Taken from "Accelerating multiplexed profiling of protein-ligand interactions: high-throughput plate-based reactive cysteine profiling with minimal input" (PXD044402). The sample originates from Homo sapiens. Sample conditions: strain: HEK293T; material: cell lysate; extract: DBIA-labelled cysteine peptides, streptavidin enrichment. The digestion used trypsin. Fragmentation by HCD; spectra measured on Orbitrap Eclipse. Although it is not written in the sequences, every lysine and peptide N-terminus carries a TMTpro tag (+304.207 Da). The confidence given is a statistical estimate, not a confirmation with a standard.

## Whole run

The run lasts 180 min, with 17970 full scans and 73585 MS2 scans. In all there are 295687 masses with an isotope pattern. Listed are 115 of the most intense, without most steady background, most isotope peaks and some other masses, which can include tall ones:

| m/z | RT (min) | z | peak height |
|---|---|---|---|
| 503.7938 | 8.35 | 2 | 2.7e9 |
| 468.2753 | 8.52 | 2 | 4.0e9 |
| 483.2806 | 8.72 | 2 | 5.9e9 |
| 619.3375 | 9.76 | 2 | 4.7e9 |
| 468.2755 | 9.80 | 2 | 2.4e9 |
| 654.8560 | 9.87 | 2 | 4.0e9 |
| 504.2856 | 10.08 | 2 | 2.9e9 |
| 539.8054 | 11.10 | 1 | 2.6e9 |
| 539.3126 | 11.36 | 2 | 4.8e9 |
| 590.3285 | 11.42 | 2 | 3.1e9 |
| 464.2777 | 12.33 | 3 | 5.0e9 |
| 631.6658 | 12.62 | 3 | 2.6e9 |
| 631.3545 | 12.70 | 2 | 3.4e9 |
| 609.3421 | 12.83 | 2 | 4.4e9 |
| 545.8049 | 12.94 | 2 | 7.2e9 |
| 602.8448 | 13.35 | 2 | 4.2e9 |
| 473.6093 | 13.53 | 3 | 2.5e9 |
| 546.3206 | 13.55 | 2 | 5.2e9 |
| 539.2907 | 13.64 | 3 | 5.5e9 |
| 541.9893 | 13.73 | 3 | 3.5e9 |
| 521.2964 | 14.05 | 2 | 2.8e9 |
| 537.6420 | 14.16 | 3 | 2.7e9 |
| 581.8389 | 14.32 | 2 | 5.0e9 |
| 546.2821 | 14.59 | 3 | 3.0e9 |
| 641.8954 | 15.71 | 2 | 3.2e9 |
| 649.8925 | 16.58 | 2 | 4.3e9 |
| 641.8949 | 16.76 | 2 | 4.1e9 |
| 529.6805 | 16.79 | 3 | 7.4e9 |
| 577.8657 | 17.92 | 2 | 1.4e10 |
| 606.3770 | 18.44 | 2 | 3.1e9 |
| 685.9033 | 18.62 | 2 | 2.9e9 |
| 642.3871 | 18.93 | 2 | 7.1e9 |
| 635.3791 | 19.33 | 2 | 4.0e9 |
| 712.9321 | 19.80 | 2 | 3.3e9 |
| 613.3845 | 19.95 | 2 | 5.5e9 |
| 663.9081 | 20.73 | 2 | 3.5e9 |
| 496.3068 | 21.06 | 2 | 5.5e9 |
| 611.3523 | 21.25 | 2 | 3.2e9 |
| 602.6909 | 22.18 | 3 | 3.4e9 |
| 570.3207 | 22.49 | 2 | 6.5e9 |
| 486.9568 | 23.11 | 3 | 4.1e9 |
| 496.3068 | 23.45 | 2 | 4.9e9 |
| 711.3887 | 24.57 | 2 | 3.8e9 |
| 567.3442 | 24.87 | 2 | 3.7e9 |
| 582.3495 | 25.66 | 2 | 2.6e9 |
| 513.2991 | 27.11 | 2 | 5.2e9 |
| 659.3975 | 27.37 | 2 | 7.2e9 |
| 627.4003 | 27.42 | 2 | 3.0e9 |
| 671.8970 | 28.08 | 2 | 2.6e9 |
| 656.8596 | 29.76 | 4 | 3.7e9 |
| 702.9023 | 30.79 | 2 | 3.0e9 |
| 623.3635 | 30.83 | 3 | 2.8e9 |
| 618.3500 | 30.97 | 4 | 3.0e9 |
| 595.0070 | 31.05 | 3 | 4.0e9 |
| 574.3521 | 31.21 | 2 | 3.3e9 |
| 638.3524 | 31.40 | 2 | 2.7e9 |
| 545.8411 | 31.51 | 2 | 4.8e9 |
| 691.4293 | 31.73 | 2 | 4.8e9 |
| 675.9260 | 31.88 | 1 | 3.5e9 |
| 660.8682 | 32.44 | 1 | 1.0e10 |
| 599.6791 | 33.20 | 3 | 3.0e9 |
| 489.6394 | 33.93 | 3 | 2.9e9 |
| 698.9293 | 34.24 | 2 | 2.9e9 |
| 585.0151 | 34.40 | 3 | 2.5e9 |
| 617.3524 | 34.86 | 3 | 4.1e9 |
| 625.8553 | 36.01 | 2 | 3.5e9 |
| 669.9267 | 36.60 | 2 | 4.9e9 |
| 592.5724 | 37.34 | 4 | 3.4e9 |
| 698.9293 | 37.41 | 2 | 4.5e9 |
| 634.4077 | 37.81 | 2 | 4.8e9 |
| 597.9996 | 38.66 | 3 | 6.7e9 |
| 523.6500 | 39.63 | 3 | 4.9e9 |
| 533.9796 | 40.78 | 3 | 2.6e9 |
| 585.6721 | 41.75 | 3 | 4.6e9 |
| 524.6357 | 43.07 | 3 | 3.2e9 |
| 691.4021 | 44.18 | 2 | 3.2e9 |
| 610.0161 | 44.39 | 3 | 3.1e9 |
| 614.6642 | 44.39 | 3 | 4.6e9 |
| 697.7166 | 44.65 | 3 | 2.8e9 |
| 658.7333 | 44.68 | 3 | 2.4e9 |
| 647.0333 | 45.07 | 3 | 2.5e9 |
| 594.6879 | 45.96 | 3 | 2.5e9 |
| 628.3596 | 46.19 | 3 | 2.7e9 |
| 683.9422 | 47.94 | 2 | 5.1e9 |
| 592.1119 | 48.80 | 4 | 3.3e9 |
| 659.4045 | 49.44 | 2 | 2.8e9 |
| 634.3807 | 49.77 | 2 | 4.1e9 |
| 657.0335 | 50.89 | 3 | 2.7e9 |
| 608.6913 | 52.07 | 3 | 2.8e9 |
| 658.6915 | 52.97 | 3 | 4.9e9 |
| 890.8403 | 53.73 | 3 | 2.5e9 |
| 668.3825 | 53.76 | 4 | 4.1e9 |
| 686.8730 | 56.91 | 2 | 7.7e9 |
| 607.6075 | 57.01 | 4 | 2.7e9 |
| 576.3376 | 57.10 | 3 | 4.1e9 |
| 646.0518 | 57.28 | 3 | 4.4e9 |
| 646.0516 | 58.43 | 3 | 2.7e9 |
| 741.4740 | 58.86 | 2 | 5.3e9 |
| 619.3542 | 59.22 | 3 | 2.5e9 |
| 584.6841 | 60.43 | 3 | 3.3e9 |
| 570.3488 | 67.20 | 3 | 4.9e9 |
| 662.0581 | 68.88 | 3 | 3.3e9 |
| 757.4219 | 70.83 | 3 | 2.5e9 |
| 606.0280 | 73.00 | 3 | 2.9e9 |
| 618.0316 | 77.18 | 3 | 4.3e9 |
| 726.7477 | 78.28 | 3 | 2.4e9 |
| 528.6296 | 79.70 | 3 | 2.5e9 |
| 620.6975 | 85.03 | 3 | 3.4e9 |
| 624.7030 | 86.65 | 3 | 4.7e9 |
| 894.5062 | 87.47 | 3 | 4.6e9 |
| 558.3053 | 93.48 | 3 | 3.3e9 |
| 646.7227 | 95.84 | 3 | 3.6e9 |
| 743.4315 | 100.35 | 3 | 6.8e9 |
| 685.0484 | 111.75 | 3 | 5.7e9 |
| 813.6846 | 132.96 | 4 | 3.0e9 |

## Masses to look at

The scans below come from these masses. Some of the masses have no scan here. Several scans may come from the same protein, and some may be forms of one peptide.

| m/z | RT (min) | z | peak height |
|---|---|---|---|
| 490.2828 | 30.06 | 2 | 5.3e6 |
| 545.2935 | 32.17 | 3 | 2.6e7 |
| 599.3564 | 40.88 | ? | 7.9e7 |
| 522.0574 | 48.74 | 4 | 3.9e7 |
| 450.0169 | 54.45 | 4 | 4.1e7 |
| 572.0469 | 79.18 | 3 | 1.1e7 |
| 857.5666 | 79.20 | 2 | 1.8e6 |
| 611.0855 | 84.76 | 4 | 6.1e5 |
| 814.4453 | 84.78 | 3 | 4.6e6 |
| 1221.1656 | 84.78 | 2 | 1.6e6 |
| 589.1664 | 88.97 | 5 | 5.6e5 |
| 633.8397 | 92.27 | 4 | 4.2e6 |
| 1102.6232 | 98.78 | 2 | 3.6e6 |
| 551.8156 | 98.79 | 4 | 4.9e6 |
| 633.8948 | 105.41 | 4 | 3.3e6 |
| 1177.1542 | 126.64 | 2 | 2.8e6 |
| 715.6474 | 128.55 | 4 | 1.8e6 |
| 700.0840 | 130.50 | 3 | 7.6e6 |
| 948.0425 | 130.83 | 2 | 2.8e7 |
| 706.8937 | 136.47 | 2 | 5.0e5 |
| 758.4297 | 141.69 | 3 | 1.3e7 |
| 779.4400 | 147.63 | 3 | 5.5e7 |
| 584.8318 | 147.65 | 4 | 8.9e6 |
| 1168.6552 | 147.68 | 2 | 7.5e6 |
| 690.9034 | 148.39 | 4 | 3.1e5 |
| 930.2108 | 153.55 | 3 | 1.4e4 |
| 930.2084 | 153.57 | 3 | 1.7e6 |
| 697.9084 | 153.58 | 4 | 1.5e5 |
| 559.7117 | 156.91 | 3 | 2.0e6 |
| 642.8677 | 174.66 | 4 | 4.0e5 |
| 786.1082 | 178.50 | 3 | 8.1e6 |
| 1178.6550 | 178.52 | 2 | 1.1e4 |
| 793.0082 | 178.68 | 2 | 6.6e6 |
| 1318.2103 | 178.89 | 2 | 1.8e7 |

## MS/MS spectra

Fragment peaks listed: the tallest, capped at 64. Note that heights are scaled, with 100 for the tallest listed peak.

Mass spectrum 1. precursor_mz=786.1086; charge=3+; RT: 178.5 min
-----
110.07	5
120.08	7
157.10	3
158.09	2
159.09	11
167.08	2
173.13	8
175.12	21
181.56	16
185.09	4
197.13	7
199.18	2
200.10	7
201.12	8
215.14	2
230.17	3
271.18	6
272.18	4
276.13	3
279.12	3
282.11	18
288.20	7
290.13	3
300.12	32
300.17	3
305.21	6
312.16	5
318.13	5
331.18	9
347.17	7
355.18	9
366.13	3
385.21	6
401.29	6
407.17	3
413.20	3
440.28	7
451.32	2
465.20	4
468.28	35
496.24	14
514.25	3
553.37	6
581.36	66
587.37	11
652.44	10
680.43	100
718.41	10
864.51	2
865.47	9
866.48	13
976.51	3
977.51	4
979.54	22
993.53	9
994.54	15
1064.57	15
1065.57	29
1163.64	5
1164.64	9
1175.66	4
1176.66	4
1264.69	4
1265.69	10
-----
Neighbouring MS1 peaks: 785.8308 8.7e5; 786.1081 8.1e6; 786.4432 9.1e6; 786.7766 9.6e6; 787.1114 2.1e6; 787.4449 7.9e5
Ion assignments:
120.08 → imm F
157.10 → internal PS-28
158.09 → y1-17
159.09 → imm W
167.08 → internal PS-18
173.13 → internal TV-28
175.12 → y1
185.09 → internal PS
197.13 → internal VP
200.10 → internal AQ
201.12 → internal TV
215.14 → internal IT
271.18 → y2-17
272.18 → internal WI-28
276.13 → internal QF
279.12 → internal FM
282.11 → internal PSD-18
288.20 → y2
290.13 → internal MW-28
300.12 → internal PSD
300.17 → internal WI
305.21 → intact tag
318.13 → internal MW
347.17 → internal AQF
401.29 → y3
407.17 → internal QFM
413.20 → internal PSDI
440.28 → a1
465.20 → internal FMW
468.28 → b1
514.25 → internal PSDIT
553.37 → a2
581.36 → b2
587.37 → y4
652.44 → a3
680.43 → b3
718.41 → y5
864.51 → b5
865.47 → y6
976.51 → y7-17
977.51 → y7-17 isotope
979.54 → b6
993.53 → y7
1064.57 → y8
1163.64 → y9
1175.66 → b8-18
1176.66 → b8-18 isotope
1264.69 → y10
Putative peptide: YLVPSDITVAQFMWIIR
Certainty: firm, 99%

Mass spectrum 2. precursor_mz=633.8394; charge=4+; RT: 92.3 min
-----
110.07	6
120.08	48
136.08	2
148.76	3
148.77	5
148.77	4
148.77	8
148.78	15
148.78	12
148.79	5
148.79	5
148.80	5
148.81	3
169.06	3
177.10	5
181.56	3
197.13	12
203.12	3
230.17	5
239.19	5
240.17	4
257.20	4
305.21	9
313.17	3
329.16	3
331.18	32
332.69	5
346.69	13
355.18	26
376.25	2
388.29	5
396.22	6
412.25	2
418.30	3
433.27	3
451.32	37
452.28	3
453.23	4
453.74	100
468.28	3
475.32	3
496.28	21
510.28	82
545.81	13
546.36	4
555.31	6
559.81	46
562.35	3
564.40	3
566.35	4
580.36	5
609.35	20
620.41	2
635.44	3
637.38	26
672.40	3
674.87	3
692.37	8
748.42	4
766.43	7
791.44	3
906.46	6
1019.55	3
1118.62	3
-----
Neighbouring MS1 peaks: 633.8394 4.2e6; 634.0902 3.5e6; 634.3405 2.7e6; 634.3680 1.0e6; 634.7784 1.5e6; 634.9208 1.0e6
Ion assignments:
110.07 → imm H
120.08 → imm F
136.08 → imm Y
305.21 → intact tag
346.69 → b3^2
396.22 → b4^2
451.32 → y1
453.74 → b5^2
468.28 → b1
510.28 → b6^2
555.31 → b2
559.81 → b7^2
562.35 → y2-18
580.36 → y2
609.35 → b8^2
637.38 → y3
674.87 → b9^2
692.37 → b3
748.42 → y4-18
766.43 → y4
791.44 → b4
906.46 → b5
1019.55 → b6
1118.62 → b7
Putative peptide: YSHVDLVVMVDGFEGEK
Certainty: firm, 99%

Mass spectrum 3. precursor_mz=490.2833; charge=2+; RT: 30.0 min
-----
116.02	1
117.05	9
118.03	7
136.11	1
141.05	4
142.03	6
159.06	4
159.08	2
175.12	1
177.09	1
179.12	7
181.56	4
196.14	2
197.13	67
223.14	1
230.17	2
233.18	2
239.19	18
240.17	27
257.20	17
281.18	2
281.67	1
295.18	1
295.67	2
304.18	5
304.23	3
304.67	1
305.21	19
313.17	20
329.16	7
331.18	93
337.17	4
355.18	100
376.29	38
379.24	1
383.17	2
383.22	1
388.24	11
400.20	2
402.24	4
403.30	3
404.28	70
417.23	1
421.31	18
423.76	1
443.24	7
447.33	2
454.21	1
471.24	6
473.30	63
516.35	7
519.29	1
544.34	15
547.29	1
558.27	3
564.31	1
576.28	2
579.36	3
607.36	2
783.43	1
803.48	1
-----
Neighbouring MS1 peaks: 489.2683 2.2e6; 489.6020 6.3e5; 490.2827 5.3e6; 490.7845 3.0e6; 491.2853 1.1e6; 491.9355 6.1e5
Ion assignments: nothing assigned
Putative peptide: unidentified

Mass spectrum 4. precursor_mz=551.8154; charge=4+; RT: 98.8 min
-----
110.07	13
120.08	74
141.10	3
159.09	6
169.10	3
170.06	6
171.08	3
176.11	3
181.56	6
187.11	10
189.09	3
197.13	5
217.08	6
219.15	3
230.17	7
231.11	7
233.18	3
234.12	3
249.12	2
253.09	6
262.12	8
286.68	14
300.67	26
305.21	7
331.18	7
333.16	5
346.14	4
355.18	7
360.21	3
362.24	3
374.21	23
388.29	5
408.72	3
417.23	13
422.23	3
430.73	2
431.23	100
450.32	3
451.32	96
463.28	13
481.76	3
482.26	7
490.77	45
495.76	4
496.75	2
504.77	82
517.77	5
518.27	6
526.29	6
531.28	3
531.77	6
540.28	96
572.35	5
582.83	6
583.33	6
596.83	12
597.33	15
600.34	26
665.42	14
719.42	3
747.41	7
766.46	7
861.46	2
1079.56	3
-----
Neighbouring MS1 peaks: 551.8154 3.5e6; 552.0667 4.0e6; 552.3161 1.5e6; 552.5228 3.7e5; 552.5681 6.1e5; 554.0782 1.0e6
Ion assignments:
110.07 → imm H
120.08 → imm F
189.09 → internal TD-28
217.08 → internal TD
231.11 → internal FT-18
234.12 → internal FN-28
249.12 → internal FT
262.12 → internal FN
300.67 → b3^2
305.21 → intact tag
333.16 → internal NFA
362.24 → b1
374.21 → b4^2
422.23 → b5-18^2
431.23 → b5^2
451.32 → y1
463.28 → b2
495.76 → b6-18^2
504.77 → b6^2
531.28 → b7-18^2
531.77 → b7-17^2
540.28 → b7^2
572.35 → a3
596.83 → b8^2
597.33 → b8^2 isotope
600.34 → b3
665.42 → y3
719.42 → a4
747.41 → b4
766.46 → y4
861.46 → b5
1079.56 → b7
Putative peptide: GTHFNFAIVFTDVK
Certainty: firm, 99%

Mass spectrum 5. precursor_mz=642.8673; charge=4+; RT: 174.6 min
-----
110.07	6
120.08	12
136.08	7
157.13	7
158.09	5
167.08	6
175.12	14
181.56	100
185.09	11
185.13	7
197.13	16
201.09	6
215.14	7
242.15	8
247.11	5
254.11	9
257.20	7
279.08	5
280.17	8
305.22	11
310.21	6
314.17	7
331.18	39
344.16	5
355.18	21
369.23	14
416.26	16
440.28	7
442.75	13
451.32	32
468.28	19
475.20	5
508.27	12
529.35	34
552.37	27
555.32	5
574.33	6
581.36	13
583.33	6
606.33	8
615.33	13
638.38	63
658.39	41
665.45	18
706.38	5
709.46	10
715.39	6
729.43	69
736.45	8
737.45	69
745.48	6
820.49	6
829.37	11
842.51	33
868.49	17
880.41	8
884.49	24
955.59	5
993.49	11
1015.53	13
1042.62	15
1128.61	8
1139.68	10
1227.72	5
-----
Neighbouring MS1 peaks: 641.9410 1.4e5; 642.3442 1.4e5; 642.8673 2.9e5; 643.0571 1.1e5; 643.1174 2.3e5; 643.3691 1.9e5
Ion assignments:
136.08 → imm Y
157.13 → internal LA-28
158.09 → y1-17
167.08 → internal SP-18
175.12 → y1
185.09 → internal SP
185.13 → internal LA
197.13 → internal LT-18
201.09 → internal AE
215.14 → internal LT
242.15 → internal LQ
247.11 → internal VM[Oxidation]
279.08 → internal M[Oxidation]M
305.22 → intact tag
314.17 → internal LAE
416.26 → y3
440.28 → a1
468.28 → b1
529.35 → y4
581.36 → b2
638.38 → b3
658.39 → y5
709.46 → a4
729.43 → y6
737.45 → b4
820.49 → b5-64
842.51 → y7
884.49 → b5
955.59 → y8
1015.53 → b6
1042.62 → y9
1128.61 → b7
1139.68 → y10
Putative peptide: YIGVM[Oxidation]MLTLSPSILAELQLR
Certainty: good, 85%
Other contenders: YIGVMM[Oxidation]LTLSPSILAELQLR (speculative, 10%)
These differ only in where the modification sits.

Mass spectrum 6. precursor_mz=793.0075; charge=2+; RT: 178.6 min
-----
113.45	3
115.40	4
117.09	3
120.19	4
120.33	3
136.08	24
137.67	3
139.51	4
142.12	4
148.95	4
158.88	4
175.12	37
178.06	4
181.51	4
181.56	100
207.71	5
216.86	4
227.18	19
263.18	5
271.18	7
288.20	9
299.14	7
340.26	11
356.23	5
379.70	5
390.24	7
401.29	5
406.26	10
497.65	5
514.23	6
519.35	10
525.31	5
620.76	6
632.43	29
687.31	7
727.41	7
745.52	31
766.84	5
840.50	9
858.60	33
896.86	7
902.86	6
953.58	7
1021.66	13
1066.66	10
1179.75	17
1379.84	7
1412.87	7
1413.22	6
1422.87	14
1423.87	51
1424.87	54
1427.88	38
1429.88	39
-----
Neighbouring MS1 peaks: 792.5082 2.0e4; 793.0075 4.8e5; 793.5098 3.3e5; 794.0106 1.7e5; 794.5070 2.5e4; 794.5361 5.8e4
Ion assignments:
136.08 → imm Y
175.12 → y1
271.18 → y2-17
288.20 → y2
340.26 → internal ILL
390.24 → internal LLY
401.29 → y3
406.26 → b1
519.35 → b2
632.43 → b3
727.41 → y5
745.52 → b4
840.50 → y6
858.60 → b5
953.58 → y7
1021.66 → b6
1066.66 → y8
1179.75 → y9
Putative peptide: TILLLYYLLR
Certainty: firm, 99%

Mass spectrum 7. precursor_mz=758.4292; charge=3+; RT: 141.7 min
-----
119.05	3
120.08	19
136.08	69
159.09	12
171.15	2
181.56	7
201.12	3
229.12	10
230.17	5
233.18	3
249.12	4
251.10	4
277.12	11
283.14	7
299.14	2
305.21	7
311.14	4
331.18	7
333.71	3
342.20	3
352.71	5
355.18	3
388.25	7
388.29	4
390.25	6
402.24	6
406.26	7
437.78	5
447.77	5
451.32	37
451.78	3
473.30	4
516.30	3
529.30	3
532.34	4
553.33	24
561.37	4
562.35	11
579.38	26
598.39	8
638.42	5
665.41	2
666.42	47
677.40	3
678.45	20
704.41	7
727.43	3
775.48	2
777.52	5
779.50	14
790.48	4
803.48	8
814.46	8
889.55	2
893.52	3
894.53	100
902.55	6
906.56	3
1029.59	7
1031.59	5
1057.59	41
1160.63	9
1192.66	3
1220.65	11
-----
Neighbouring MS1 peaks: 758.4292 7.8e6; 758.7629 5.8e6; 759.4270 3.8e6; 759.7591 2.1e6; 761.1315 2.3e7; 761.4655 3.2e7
Ion assignments:
120.08 → imm F
136.08 → imm Y
201.12 → internal ID-28
229.12 → internal ID
249.12 → internal FE-28
277.12 → internal FE
283.14 → internal YF-28
305.21 → intact tag
311.14 → internal YF
342.20 → internal IID
406.26 → b1
451.32 → y1
553.33 → b2
561.37 → y2-18
562.35 → y2-17
579.38 → y2
638.42 → a3
666.42 → b3
678.45 → y3
777.52 → y4
779.50 → b4
894.53 → b5
906.56 → y5
1029.59 → a6
1057.59 → b6
1192.66 → a7
1220.65 → b7
Putative peptide: TFIIDYYFEVVQK
Certainty: firm, 99%

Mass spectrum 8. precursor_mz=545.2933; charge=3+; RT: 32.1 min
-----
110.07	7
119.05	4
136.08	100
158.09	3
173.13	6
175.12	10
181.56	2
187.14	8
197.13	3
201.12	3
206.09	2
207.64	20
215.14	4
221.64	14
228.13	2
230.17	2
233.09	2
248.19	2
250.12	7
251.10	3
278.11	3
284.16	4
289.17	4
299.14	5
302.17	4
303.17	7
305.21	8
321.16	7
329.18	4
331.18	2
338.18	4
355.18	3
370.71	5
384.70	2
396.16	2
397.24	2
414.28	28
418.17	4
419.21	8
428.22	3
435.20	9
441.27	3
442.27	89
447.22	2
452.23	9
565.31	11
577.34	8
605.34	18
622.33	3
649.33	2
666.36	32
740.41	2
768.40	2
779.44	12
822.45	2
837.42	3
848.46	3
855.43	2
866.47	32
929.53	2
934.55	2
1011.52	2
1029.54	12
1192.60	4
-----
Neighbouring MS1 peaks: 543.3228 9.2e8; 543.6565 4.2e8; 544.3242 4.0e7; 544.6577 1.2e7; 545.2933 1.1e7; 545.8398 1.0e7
Ion assignments:
110.07 → imm H
136.08 → imm Y
158.09 → y1-17
173.13 → internal SI-28
175.12 → y1
187.14 → internal IT-28
197.13 → internal IT-18
201.12 → internal SI
215.14 → internal IT
221.64 → b1^2
228.13 → internal IN
233.09 → internal YS-18
250.12 → internal NY-28
251.10 → internal YS
278.11 → internal NY
284.16 → internal SIT-18
302.17 → internal SIT
303.17 → b2^2
305.21 → intact tag
321.16 → y2-17
329.18 → internal TIN
338.18 → y2
384.70 → b3^2
414.28 → a1
419.21 → b4-18^2
428.22 → b4^2
435.20 → y3-17
442.27 → b1
452.23 → y3
565.31 → y4
577.34 → a2
605.34 → b2
649.33 → y5-17
666.36 → y5
740.41 → a3
768.40 → b3
779.44 → y6
837.42 → b4-18
848.46 → y7-18
855.43 → b4
866.47 → y7
1011.52 → y8-18
1029.54 → y8
1192.60 → y9
Putative peptide: HYYSITINYR
Certainty: firm, 99%

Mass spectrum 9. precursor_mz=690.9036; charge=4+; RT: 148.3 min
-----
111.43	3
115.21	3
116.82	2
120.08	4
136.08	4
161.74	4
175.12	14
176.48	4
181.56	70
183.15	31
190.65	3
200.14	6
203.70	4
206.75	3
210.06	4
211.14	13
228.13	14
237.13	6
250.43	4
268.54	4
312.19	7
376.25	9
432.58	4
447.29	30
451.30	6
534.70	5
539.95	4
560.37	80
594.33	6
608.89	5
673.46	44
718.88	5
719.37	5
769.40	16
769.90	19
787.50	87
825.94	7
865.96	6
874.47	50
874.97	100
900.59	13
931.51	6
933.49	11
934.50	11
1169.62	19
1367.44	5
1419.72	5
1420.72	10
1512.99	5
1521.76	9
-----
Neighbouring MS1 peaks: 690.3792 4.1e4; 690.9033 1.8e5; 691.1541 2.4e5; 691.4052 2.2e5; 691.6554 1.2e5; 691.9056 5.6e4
Ion assignments:
120.08 → imm F
136.08 → imm Y
175.12 → y1
183.15 → internal LP-28
200.14 → internal LN-28
211.14 → internal LP
228.13 → internal LN
312.19 → internal PIT
376.25 → b1
447.29 → b2
560.37 → b3
673.46 → b4
718.88 → y11^2
719.37 → y11^2 isotope
769.40 → y12^2
769.90 → y12^2 isotope
787.50 → b5
825.94 → y13^2
865.96 → y14-17^2
874.47 → y14^2
874.97 → y14^2 isotope
900.59 → b6
933.49 → y7
934.50 → y7 isotope
1169.62 → y9-17
1419.72 → y11-17
Putative peptide: AAILNLLPITSYPRPQVTWFR
Certainty: firm, 99%

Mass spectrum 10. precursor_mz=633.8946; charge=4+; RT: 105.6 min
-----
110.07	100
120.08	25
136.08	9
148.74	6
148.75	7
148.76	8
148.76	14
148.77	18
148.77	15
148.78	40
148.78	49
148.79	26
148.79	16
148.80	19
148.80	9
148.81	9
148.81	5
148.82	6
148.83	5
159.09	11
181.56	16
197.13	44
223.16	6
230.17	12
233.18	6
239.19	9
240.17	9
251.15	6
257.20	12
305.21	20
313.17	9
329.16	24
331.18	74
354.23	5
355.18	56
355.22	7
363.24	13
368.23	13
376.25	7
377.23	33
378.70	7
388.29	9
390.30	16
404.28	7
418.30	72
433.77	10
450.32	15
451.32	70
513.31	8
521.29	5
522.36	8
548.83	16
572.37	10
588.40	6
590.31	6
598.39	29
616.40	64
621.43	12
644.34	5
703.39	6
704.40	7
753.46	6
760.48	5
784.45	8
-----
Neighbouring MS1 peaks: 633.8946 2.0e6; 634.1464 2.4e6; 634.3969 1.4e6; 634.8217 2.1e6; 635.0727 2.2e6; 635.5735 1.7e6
Ion assignments:
110.07 → imm H
120.08 → imm F
305.21 → intact tag
368.23 → b4-18^2
377.23 → b4^2
390.30 → a1
418.30 → b1
433.77 → b5^2
451.32 → y1
548.83 → b7-18^2
588.40 → a3
598.39 → b3-18
616.40 → b3
753.46 → b4
760.48 → y7^2
Putative peptide: IPTHLFTFIQFKK
Certainty: firm, 99%

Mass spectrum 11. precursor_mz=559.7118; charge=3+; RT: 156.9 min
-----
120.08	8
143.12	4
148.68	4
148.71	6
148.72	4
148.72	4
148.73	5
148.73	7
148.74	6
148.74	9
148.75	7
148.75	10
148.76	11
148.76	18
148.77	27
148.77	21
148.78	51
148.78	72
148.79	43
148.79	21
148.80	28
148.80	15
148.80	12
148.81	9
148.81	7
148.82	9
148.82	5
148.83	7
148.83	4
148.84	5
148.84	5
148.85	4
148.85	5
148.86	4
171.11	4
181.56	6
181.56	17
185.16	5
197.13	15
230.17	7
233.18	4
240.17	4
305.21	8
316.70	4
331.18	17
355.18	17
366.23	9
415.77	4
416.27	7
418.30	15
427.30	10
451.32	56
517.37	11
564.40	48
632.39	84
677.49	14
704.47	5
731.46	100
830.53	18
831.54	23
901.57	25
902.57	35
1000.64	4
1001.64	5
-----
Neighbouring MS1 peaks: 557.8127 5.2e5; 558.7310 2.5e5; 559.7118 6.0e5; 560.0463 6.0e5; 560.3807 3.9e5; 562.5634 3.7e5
Ion assignments:
305.21 → intact tag
418.30 → b1
451.32 → y1
517.37 → b2
564.40 → y2
632.39 → b3
677.49 → y3
731.46 → b4
830.53 → b5
901.57 → b6
1000.64 → b7
1001.64 → b7 isotope
Putative peptide: LVDVVAVILK
Certainty: firm, 99%

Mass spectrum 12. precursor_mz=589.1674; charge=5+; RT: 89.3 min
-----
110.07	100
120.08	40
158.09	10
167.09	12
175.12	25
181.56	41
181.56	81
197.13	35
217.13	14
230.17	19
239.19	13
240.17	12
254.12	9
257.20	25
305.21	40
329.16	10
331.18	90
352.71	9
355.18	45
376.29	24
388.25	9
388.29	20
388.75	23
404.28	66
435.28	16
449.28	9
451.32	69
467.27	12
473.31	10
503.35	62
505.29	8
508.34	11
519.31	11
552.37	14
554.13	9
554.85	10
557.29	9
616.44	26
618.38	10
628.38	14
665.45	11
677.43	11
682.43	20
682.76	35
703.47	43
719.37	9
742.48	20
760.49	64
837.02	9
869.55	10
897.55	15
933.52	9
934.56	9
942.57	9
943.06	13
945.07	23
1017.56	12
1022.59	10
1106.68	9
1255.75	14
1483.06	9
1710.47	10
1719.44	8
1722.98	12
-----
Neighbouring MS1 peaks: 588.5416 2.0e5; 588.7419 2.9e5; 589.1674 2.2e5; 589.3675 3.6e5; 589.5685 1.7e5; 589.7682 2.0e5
Ion assignments:
110.07 → imm H
120.08 → imm F
158.09 → y1-17
175.12 → y1
305.21 → intact tag
376.29 → a1
404.28 → b1
449.28 → b6^2
503.35 → b2
554.85 → y7^2
616.44 → b3
628.38 → y8^2
677.43 → internal PFK
682.43 → y12^3
682.76 → y12^3 isotope
703.47 → b4
742.48 → b5-18
760.49 → b5
869.55 → a6
897.55 → b6
1255.75 → y8
Putative peptide: VVLSGHPFKIFTKMAVVR
Certainty: firm, 99%

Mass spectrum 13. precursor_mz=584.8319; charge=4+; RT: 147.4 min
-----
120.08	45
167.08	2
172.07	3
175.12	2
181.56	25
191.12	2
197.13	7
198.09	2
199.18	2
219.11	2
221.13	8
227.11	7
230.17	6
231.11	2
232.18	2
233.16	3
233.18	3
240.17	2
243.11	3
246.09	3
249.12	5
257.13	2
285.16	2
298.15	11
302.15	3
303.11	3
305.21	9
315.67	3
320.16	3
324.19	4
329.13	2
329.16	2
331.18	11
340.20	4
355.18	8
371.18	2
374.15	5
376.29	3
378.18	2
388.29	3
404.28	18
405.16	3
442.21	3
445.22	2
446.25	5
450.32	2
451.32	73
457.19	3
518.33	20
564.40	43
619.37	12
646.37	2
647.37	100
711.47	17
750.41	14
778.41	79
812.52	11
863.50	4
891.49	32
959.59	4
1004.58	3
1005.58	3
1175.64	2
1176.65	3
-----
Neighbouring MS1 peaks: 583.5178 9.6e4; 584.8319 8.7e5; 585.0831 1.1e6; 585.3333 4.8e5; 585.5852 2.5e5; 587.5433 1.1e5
Ion assignments:
120.08 → imm F
172.07 → internal GGG
191.12 → internal AF-28
219.11 → internal AF
221.13 → internal FT-28
231.11 → internal FT-18
246.09 → internal GGM
249.12 → internal FT
285.16 → internal IGGG
302.15 → internal AFT-18
303.11 → internal GGGM
305.21 → intact tag
320.16 → internal AFT
376.29 → a1
404.28 → b1
451.32 → y1
518.33 → b2
564.40 → y2
619.37 → a3
647.37 → b3
711.47 → y3
750.41 → a4
778.41 → b4
812.52 → y4
863.50 → a5
891.49 → b5
959.59 → y5
1004.58 → b6
1005.58 → b6 isotope
1175.64 → b9
Putative peptide: VNEMIIGGGMAFTFLK
Certainty: firm, 99%

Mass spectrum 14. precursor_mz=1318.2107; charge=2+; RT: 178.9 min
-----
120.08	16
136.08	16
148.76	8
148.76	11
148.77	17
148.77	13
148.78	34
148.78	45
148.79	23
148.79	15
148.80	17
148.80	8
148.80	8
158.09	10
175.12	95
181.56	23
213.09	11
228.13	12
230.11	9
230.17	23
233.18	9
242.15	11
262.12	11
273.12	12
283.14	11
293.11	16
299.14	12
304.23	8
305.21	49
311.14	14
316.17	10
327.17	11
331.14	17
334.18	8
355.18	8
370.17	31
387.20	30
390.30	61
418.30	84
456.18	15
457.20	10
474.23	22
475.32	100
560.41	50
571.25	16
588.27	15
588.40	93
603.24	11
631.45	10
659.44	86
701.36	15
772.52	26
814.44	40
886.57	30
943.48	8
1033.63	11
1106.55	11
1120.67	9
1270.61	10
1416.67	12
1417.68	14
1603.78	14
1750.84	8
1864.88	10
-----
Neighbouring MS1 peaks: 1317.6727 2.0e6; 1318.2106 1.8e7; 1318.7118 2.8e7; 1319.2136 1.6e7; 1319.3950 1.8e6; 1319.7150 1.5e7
Ion assignments:
120.08 → imm F
136.08 → imm Y
158.09 → y1-17
175.12 → y1
213.09 → internal PD
228.13 → internal LN
242.15 → internal GLA
262.12 → internal NF
273.12 → y2-17
283.14 → internal FY-28
293.11 → internal YE
299.14 → internal NSP
305.21 → intact tag
311.14 → internal FY
316.17 → internal FSV-18
334.18 → internal FSV
370.17 → y3-17
387.20 → y3
390.30 → a1
418.30 → b1
456.18 → internal YYE
457.20 → y4-17
474.23 → y4
475.32 → b2
560.41 → a3
571.25 → y5-17
588.27 → y5
588.40 → b3
603.24 → internal FYYE
631.45 → a4
659.44 → b4
701.36 → y6
772.52 → b5
814.44 → y7
886.57 → b6
943.48 → y8
1033.63 → b7
1106.55 → y9
1120.67 → b8
1416.67 → y11
1417.68 → y11 isotope
Putative peptide: LGLALNFSVFYYEILNSPDR
Certainty: firm, 99%

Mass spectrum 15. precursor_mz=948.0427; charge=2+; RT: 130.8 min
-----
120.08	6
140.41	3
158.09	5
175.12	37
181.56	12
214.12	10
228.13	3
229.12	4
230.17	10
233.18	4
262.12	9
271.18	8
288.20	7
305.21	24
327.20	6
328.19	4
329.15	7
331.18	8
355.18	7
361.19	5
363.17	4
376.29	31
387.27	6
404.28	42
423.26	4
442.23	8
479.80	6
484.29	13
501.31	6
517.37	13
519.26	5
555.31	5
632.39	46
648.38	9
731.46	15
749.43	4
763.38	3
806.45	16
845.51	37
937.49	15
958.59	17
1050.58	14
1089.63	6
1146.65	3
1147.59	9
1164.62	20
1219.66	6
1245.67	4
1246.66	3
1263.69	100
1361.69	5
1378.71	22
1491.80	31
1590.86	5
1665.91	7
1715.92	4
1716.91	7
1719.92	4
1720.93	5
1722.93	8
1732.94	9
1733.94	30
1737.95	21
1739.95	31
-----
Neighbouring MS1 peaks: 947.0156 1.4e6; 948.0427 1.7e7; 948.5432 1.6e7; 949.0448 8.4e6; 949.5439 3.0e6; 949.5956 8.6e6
Ion assignments:
120.08 → imm F
158.09 → y1-17
175.12 → y1
214.12 → internal VN
228.13 → internal NL
229.12 → internal LD
262.12 → internal FN
271.18 → y2-17
288.20 → y2
305.21 → intact tag
327.20 → internal VNL
328.19 → internal LDV
329.15 → internal DVN
361.19 → internal FNV
363.17 → internal TFN
376.29 → a1
387.27 → y3
404.28 → b1
442.23 → internal LDVN
484.29 → y4-17
501.31 → y4
517.37 → b2
632.39 → b3
648.38 → y5
731.46 → b4
749.43 → y6
806.45 → y7
845.51 → b5
937.49 → y8
958.59 → b6
1050.58 → y9
1089.63 → b7
1146.65 → b8
1147.59 → y10-17
1164.62 → y10
1245.67 → y11-18
1246.66 → y11-17
1263.69 → y11
1361.69 → y12-17
1378.71 → y12
1491.80 → y13
1590.86 → b12-17
Putative peptide: VLDVNLMGTFNVIR
Certainty: firm, 99%

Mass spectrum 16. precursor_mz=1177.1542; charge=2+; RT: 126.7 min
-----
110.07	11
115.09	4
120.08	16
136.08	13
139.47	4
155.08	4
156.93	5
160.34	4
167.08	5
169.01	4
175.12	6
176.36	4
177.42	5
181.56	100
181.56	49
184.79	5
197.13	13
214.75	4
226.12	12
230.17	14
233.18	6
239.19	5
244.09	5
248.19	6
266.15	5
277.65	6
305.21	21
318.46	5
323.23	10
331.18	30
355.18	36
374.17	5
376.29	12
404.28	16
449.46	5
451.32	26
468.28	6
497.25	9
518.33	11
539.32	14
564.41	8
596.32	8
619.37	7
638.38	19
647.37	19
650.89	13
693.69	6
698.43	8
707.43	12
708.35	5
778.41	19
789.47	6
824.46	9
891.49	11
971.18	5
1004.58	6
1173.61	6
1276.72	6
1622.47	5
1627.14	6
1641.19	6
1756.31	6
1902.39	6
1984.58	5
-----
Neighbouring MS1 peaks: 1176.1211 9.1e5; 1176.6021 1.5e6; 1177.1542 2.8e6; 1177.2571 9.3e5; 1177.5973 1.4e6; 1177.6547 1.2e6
Ion assignments:
120.08 → imm F
305.21 → intact tag
374.17 → internal EMI
376.29 → a1
404.28 → b1
451.32 → y1
518.33 → b2
564.41 → y2
619.37 → a3
647.37 → b3
778.41 → b4
891.49 → b5
1004.58 → b6
Putative peptide: VNEMIIGGGM[Oxidation]AFTFLK selected as M+1
Certainty: tentative, 60%
Other contenders: VNEMIIGGGMAYTFLK selected as M+1 (tentative, 40%)
More than one peptide fits the precursor and some of the fragments.

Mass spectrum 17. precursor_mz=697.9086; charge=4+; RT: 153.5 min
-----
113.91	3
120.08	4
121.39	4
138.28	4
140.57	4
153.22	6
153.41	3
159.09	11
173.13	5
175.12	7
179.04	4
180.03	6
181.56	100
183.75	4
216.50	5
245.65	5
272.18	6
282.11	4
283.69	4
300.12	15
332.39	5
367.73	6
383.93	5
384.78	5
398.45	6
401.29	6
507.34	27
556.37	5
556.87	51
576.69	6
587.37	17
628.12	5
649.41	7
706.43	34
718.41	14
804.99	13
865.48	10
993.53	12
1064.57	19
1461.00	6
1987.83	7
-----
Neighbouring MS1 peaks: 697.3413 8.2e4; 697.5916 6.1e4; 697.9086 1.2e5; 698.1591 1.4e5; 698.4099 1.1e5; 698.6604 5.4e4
Compared with scan 1, the neutral mass is about 432.30 Da heavier. Shared peaks include scan 1's y1, y3, y4, y5, y6, y7 and y8.
Ion assignments:
120.08 → imm F
159.09 → imm W
175.12 → y1
282.11 → internal PSD-18
300.12 → internal PSD
401.29 → y3
507.34 → b3^2
556.87 → b4^2
587.37 → y4
706.43 → b7^2
718.41 → y5
804.99 → b9-17^2
865.48 → y6
993.53 → y7
1064.57 → y8
Putative peptide: KYLVPSDITVAQFMWIIR
Certainty: firm, 99%

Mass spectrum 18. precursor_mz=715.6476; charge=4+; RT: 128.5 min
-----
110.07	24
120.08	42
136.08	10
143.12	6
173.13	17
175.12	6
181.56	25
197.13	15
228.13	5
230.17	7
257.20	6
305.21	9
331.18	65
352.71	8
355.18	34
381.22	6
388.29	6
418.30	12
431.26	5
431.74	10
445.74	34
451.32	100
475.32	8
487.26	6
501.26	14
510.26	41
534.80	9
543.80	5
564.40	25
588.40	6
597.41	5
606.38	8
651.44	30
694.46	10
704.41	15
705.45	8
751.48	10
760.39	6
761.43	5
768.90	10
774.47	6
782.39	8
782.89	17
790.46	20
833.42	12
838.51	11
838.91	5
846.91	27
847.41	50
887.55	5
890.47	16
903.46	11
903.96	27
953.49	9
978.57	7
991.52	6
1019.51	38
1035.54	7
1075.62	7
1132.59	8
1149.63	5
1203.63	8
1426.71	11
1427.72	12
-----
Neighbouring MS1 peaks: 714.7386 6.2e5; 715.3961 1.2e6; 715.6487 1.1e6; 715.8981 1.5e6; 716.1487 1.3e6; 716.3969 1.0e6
Ion assignments:
110.07 → imm H
120.08 → imm F
136.08 → imm Y
305.21 → intact tag
418.30 → b1
451.32 → y1
475.32 → b2
564.40 → y2
588.40 → b3
651.44 → y3
782.39 → b11^2
782.89 → b11^2 isotope
790.46 → b5
846.91 → b12^2
847.41 → b12^2 isotope
903.46 → b13^2
903.96 → b13^2 isotope
1035.54 → b7
1426.71 → b10
1427.72 → b10 isotope
Putative peptide: LGLSDMNLYDHELVFGVSLK selected as M+1
Certainty: good, 95%

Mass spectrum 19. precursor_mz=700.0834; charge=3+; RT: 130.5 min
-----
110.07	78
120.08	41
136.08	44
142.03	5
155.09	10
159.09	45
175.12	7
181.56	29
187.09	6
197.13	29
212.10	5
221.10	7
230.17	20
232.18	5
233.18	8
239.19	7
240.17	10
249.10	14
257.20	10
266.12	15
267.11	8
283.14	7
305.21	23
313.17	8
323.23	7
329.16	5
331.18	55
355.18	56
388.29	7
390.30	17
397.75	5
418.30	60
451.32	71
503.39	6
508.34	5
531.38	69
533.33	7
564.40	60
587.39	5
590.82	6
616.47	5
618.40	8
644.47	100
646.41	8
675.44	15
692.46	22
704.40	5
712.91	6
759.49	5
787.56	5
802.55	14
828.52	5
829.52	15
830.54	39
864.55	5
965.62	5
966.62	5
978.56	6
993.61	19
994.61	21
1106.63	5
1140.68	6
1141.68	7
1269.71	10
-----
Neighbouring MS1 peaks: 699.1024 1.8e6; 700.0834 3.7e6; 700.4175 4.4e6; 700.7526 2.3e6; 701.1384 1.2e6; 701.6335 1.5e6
Ion assignments:
110.07 → imm H
120.08 → imm F
136.08 → imm Y
159.09 → imm W
249.10 → internal EH-18
266.12 → internal HQ
267.11 → internal EH
305.21 → intact tag
390.30 → a1
418.30 → b1
451.32 → y1
503.39 → a2
531.38 → b2
564.40 → y2
616.47 → a3
644.47 → b3
675.44 → y3-17
692.46 → y3
802.55 → a4
829.52 → y4
830.54 → b4
965.62 → a5
966.62 → a5 isotope
993.61 → b5
994.61 → b5 isotope
1140.68 → b6
1141.68 → b6 isotope
1269.71 → b7
Putative peptide: LILWYFEHQLK
Certainty: firm, 99%

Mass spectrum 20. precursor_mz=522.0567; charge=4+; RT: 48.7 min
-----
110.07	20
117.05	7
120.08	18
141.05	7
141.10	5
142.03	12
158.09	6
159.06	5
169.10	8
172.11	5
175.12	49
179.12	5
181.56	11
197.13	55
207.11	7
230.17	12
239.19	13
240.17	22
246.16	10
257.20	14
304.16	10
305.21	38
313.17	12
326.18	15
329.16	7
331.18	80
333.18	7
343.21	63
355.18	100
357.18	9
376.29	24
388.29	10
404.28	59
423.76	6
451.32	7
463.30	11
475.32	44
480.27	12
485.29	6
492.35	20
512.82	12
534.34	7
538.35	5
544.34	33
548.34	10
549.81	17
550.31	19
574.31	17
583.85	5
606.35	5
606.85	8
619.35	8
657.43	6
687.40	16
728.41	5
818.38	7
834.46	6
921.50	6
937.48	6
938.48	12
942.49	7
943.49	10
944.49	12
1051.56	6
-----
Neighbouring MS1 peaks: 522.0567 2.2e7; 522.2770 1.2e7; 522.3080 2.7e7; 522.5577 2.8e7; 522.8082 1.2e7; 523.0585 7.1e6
Ion assignments: nothing assigned
Putative peptide: not identified

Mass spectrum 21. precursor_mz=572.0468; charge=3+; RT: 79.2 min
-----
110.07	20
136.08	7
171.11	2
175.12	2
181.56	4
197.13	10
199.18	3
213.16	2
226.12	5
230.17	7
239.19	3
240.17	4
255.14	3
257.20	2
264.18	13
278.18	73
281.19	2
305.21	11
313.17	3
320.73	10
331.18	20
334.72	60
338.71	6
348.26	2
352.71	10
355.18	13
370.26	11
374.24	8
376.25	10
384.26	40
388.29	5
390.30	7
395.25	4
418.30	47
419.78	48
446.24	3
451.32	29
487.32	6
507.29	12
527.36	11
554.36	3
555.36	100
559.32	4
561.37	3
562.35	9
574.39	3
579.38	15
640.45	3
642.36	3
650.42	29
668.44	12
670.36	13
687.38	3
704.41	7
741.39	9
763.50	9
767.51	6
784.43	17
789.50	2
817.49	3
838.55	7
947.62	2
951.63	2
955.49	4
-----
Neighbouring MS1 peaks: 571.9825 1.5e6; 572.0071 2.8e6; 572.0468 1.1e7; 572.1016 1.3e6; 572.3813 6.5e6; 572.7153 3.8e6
Ion assignments:
110.07 → imm H
171.11 → internal VA
213.16 → internal IV
278.18 → b2^2
305.21 → intact tag
334.72 → b3^2
384.26 → b4^2
390.30 → a1
418.30 → b1
419.78 → b5^2
451.32 → y1
527.36 → a2
555.36 → b2
561.37 → y2-18
562.35 → y2-17
579.38 → y2
640.45 → a3
650.42 → y3
668.44 → b3
763.50 → y4
767.51 → b4
838.55 → b5
947.62 → y6
951.63 → b6
Putative peptide: LHIVALIAQK
Certainty: firm, 99%

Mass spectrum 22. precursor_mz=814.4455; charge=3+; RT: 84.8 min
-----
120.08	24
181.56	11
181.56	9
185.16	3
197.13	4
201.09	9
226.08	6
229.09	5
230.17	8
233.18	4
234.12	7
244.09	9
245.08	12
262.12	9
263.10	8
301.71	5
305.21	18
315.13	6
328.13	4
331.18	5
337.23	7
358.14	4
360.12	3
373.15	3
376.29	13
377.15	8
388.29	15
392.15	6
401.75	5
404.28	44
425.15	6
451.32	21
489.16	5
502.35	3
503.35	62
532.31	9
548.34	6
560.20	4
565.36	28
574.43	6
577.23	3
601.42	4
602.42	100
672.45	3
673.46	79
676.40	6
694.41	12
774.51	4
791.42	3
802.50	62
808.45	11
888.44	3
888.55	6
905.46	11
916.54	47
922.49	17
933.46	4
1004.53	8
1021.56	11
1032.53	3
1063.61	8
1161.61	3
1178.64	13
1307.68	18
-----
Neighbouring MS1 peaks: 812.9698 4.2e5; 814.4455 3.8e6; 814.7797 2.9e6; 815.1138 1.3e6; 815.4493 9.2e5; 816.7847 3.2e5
Ion assignments:
120.08 → imm F
201.09 → internal AE
226.08 → internal EN-18
229.09 → internal NN
234.12 → internal NF-28
244.09 → internal EN
245.08 → internal DE
262.12 → internal NF
263.10 → internal FD
305.21 → intact tag
315.13 → internal AEN
358.14 → internal NNE
376.29 → a1
377.15 → internal NFD
392.15 → internal FDE
404.28 → b1
451.32 → y1
503.35 → b2
548.34 → y2-17
565.36 → y2
574.43 → a3
602.42 → b3
673.46 → b4
676.40 → y3-18
694.41 → y3
774.51 → a5
791.42 → y4-17
802.50 → b5
808.45 → y4
888.55 → a6
905.46 → y5-17
916.54 → b6
922.49 → y5
1004.53 → y6-17
1021.56 → y6
1063.61 → b7
1161.61 → b8-17
1178.64 → b8
1307.68 → b9
Putative peptide: VVVAENFDEIVNNENK
Certainty: firm, 99%

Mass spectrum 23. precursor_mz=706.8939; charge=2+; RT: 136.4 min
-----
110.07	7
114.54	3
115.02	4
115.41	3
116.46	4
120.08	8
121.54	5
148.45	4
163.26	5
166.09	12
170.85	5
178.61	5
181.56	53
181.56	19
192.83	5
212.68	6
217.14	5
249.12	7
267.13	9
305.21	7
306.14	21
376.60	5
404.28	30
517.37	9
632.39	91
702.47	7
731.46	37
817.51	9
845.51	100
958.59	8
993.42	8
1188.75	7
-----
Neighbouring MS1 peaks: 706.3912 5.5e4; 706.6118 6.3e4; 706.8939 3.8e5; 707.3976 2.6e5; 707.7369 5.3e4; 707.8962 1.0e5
Against scan 15, this peptide measures about 482.30 Da lighter. The peaks in common include scan 15's b1, b2, b3, b4, b5 and b6. Shifted by that mass: scan 15's y5 to 166.09 (y1 here), y6 to 267.13 (y2 here).
Ion assignments:
120.08 → imm F
166.09 → y1
249.12 → y2-18
267.13 → y2
305.21 → intact tag
306.14 → y3-18
404.28 → b1
517.37 → b2
632.39 → b3
731.46 → b4
817.51 → a5
845.51 → b5
958.59 → b6
Putative peptide: VLDVNLMGTF
Certainty: firm, 99%

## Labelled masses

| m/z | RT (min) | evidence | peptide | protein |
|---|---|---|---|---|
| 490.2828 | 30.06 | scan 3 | unknown | - |
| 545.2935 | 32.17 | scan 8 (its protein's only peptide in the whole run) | HYYSITINYR | PSMD14 (rests on one peptide) |
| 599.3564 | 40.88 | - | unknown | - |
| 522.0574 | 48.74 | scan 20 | unknown | - |
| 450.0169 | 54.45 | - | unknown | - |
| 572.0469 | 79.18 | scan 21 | LHIVALIAQK | CKAP5 |
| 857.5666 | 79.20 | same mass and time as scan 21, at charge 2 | LHIVALIAQK | CKAP5 |
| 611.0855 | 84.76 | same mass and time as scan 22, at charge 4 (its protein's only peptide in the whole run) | VVVAENFDEIVNNENK | PDIA3 (rests on one peptide) |
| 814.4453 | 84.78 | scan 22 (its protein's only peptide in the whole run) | VVVAENFDEIVNNENK | PDIA3 (rests on one peptide) |
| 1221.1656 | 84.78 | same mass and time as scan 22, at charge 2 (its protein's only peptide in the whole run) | VVVAENFDEIVNNENK | PDIA3 (rests on one peptide) |
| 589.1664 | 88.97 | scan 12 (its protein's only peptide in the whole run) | VVLSGHPFKIFTKMAVVR | TSR1 (rests on one peptide) |
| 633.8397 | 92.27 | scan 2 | YSHVDLVVMVDGFEGEK | SARS1 |
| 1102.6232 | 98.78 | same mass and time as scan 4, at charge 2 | GTHFNFAIVFTDVK | SAP18 |
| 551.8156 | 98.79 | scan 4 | GTHFNFAIVFTDVK | SAP18 |
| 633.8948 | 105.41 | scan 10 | IPTHLFTFIQFKK | RO60 |
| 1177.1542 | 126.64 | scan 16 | VNEMIIGGGM[Oxidation]AFTFLK selected as M+1 (uncertain) | PGK1, if the peptide is right |
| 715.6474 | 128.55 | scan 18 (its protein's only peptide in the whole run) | LGLSDMNLYDHELVFGVSLK selected as M+1 | BLMH (rests on one peptide) |
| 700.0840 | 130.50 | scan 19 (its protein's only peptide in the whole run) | LILWYFEHQLK | CEBPZ (rests on one peptide) |
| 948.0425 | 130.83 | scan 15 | VLDVNLMGTFNVIR | HSD17B10 |
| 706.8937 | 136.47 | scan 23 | VLDVNLMGTF | HSD17B10 |
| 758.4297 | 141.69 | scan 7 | TFIIDYYFEVVQK | CPNE3 |
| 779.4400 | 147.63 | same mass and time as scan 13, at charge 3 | VNEMIIGGGMAFTFLK | PGK1 |
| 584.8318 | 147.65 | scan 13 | VNEMIIGGGMAFTFLK | PGK1 |
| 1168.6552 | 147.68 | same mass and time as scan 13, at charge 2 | VNEMIIGGGMAFTFLK | PGK1 |
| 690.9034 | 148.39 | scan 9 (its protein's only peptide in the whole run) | AAILNLLPITSYPRPQVTWFR | SDK1 (rests on one peptide) |
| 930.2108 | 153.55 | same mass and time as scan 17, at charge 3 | KYLVPSDITVAQFMWIIR | GABARAPL2 |
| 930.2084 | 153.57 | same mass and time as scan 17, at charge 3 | KYLVPSDITVAQFMWIIR | GABARAPL2 |
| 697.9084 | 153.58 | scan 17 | KYLVPSDITVAQFMWIIR | GABARAPL2 |
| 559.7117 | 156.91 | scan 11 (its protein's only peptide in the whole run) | LVDVVAVILK | TBCD (rests on one peptide) |
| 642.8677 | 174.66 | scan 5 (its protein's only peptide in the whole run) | YIGVM[Oxidation]MLTLSPSILAELQLR (site uncertain) | HTRA2 (rests on one peptide) |
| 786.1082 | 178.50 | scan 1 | YLVPSDITVAQFMWIIR | GABARAPL2 |
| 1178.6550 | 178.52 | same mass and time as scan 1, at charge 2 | YLVPSDITVAQFMWIIR | GABARAPL2 |
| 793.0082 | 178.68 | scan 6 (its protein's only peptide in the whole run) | TILLLYYLLR | PEX16 (rests on one peptide) |
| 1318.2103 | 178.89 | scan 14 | LGLALNFSVFYYEILNSPDR | YWHAE |

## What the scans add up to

- Scans 1 and 17: 2 peptides of Gamma-aminobutyric acid receptor-associated protein-like 2 (GABARAPL2, P60520). These scans cover residues 48-65 of its 117 residues.
- Scans 15 and 23: 2 peptides of 3-hydroxyacyl-CoA dehydrogenase type-2 (HSD17B10, Q99714). These scans cover residues 117-130 of its 261 residues.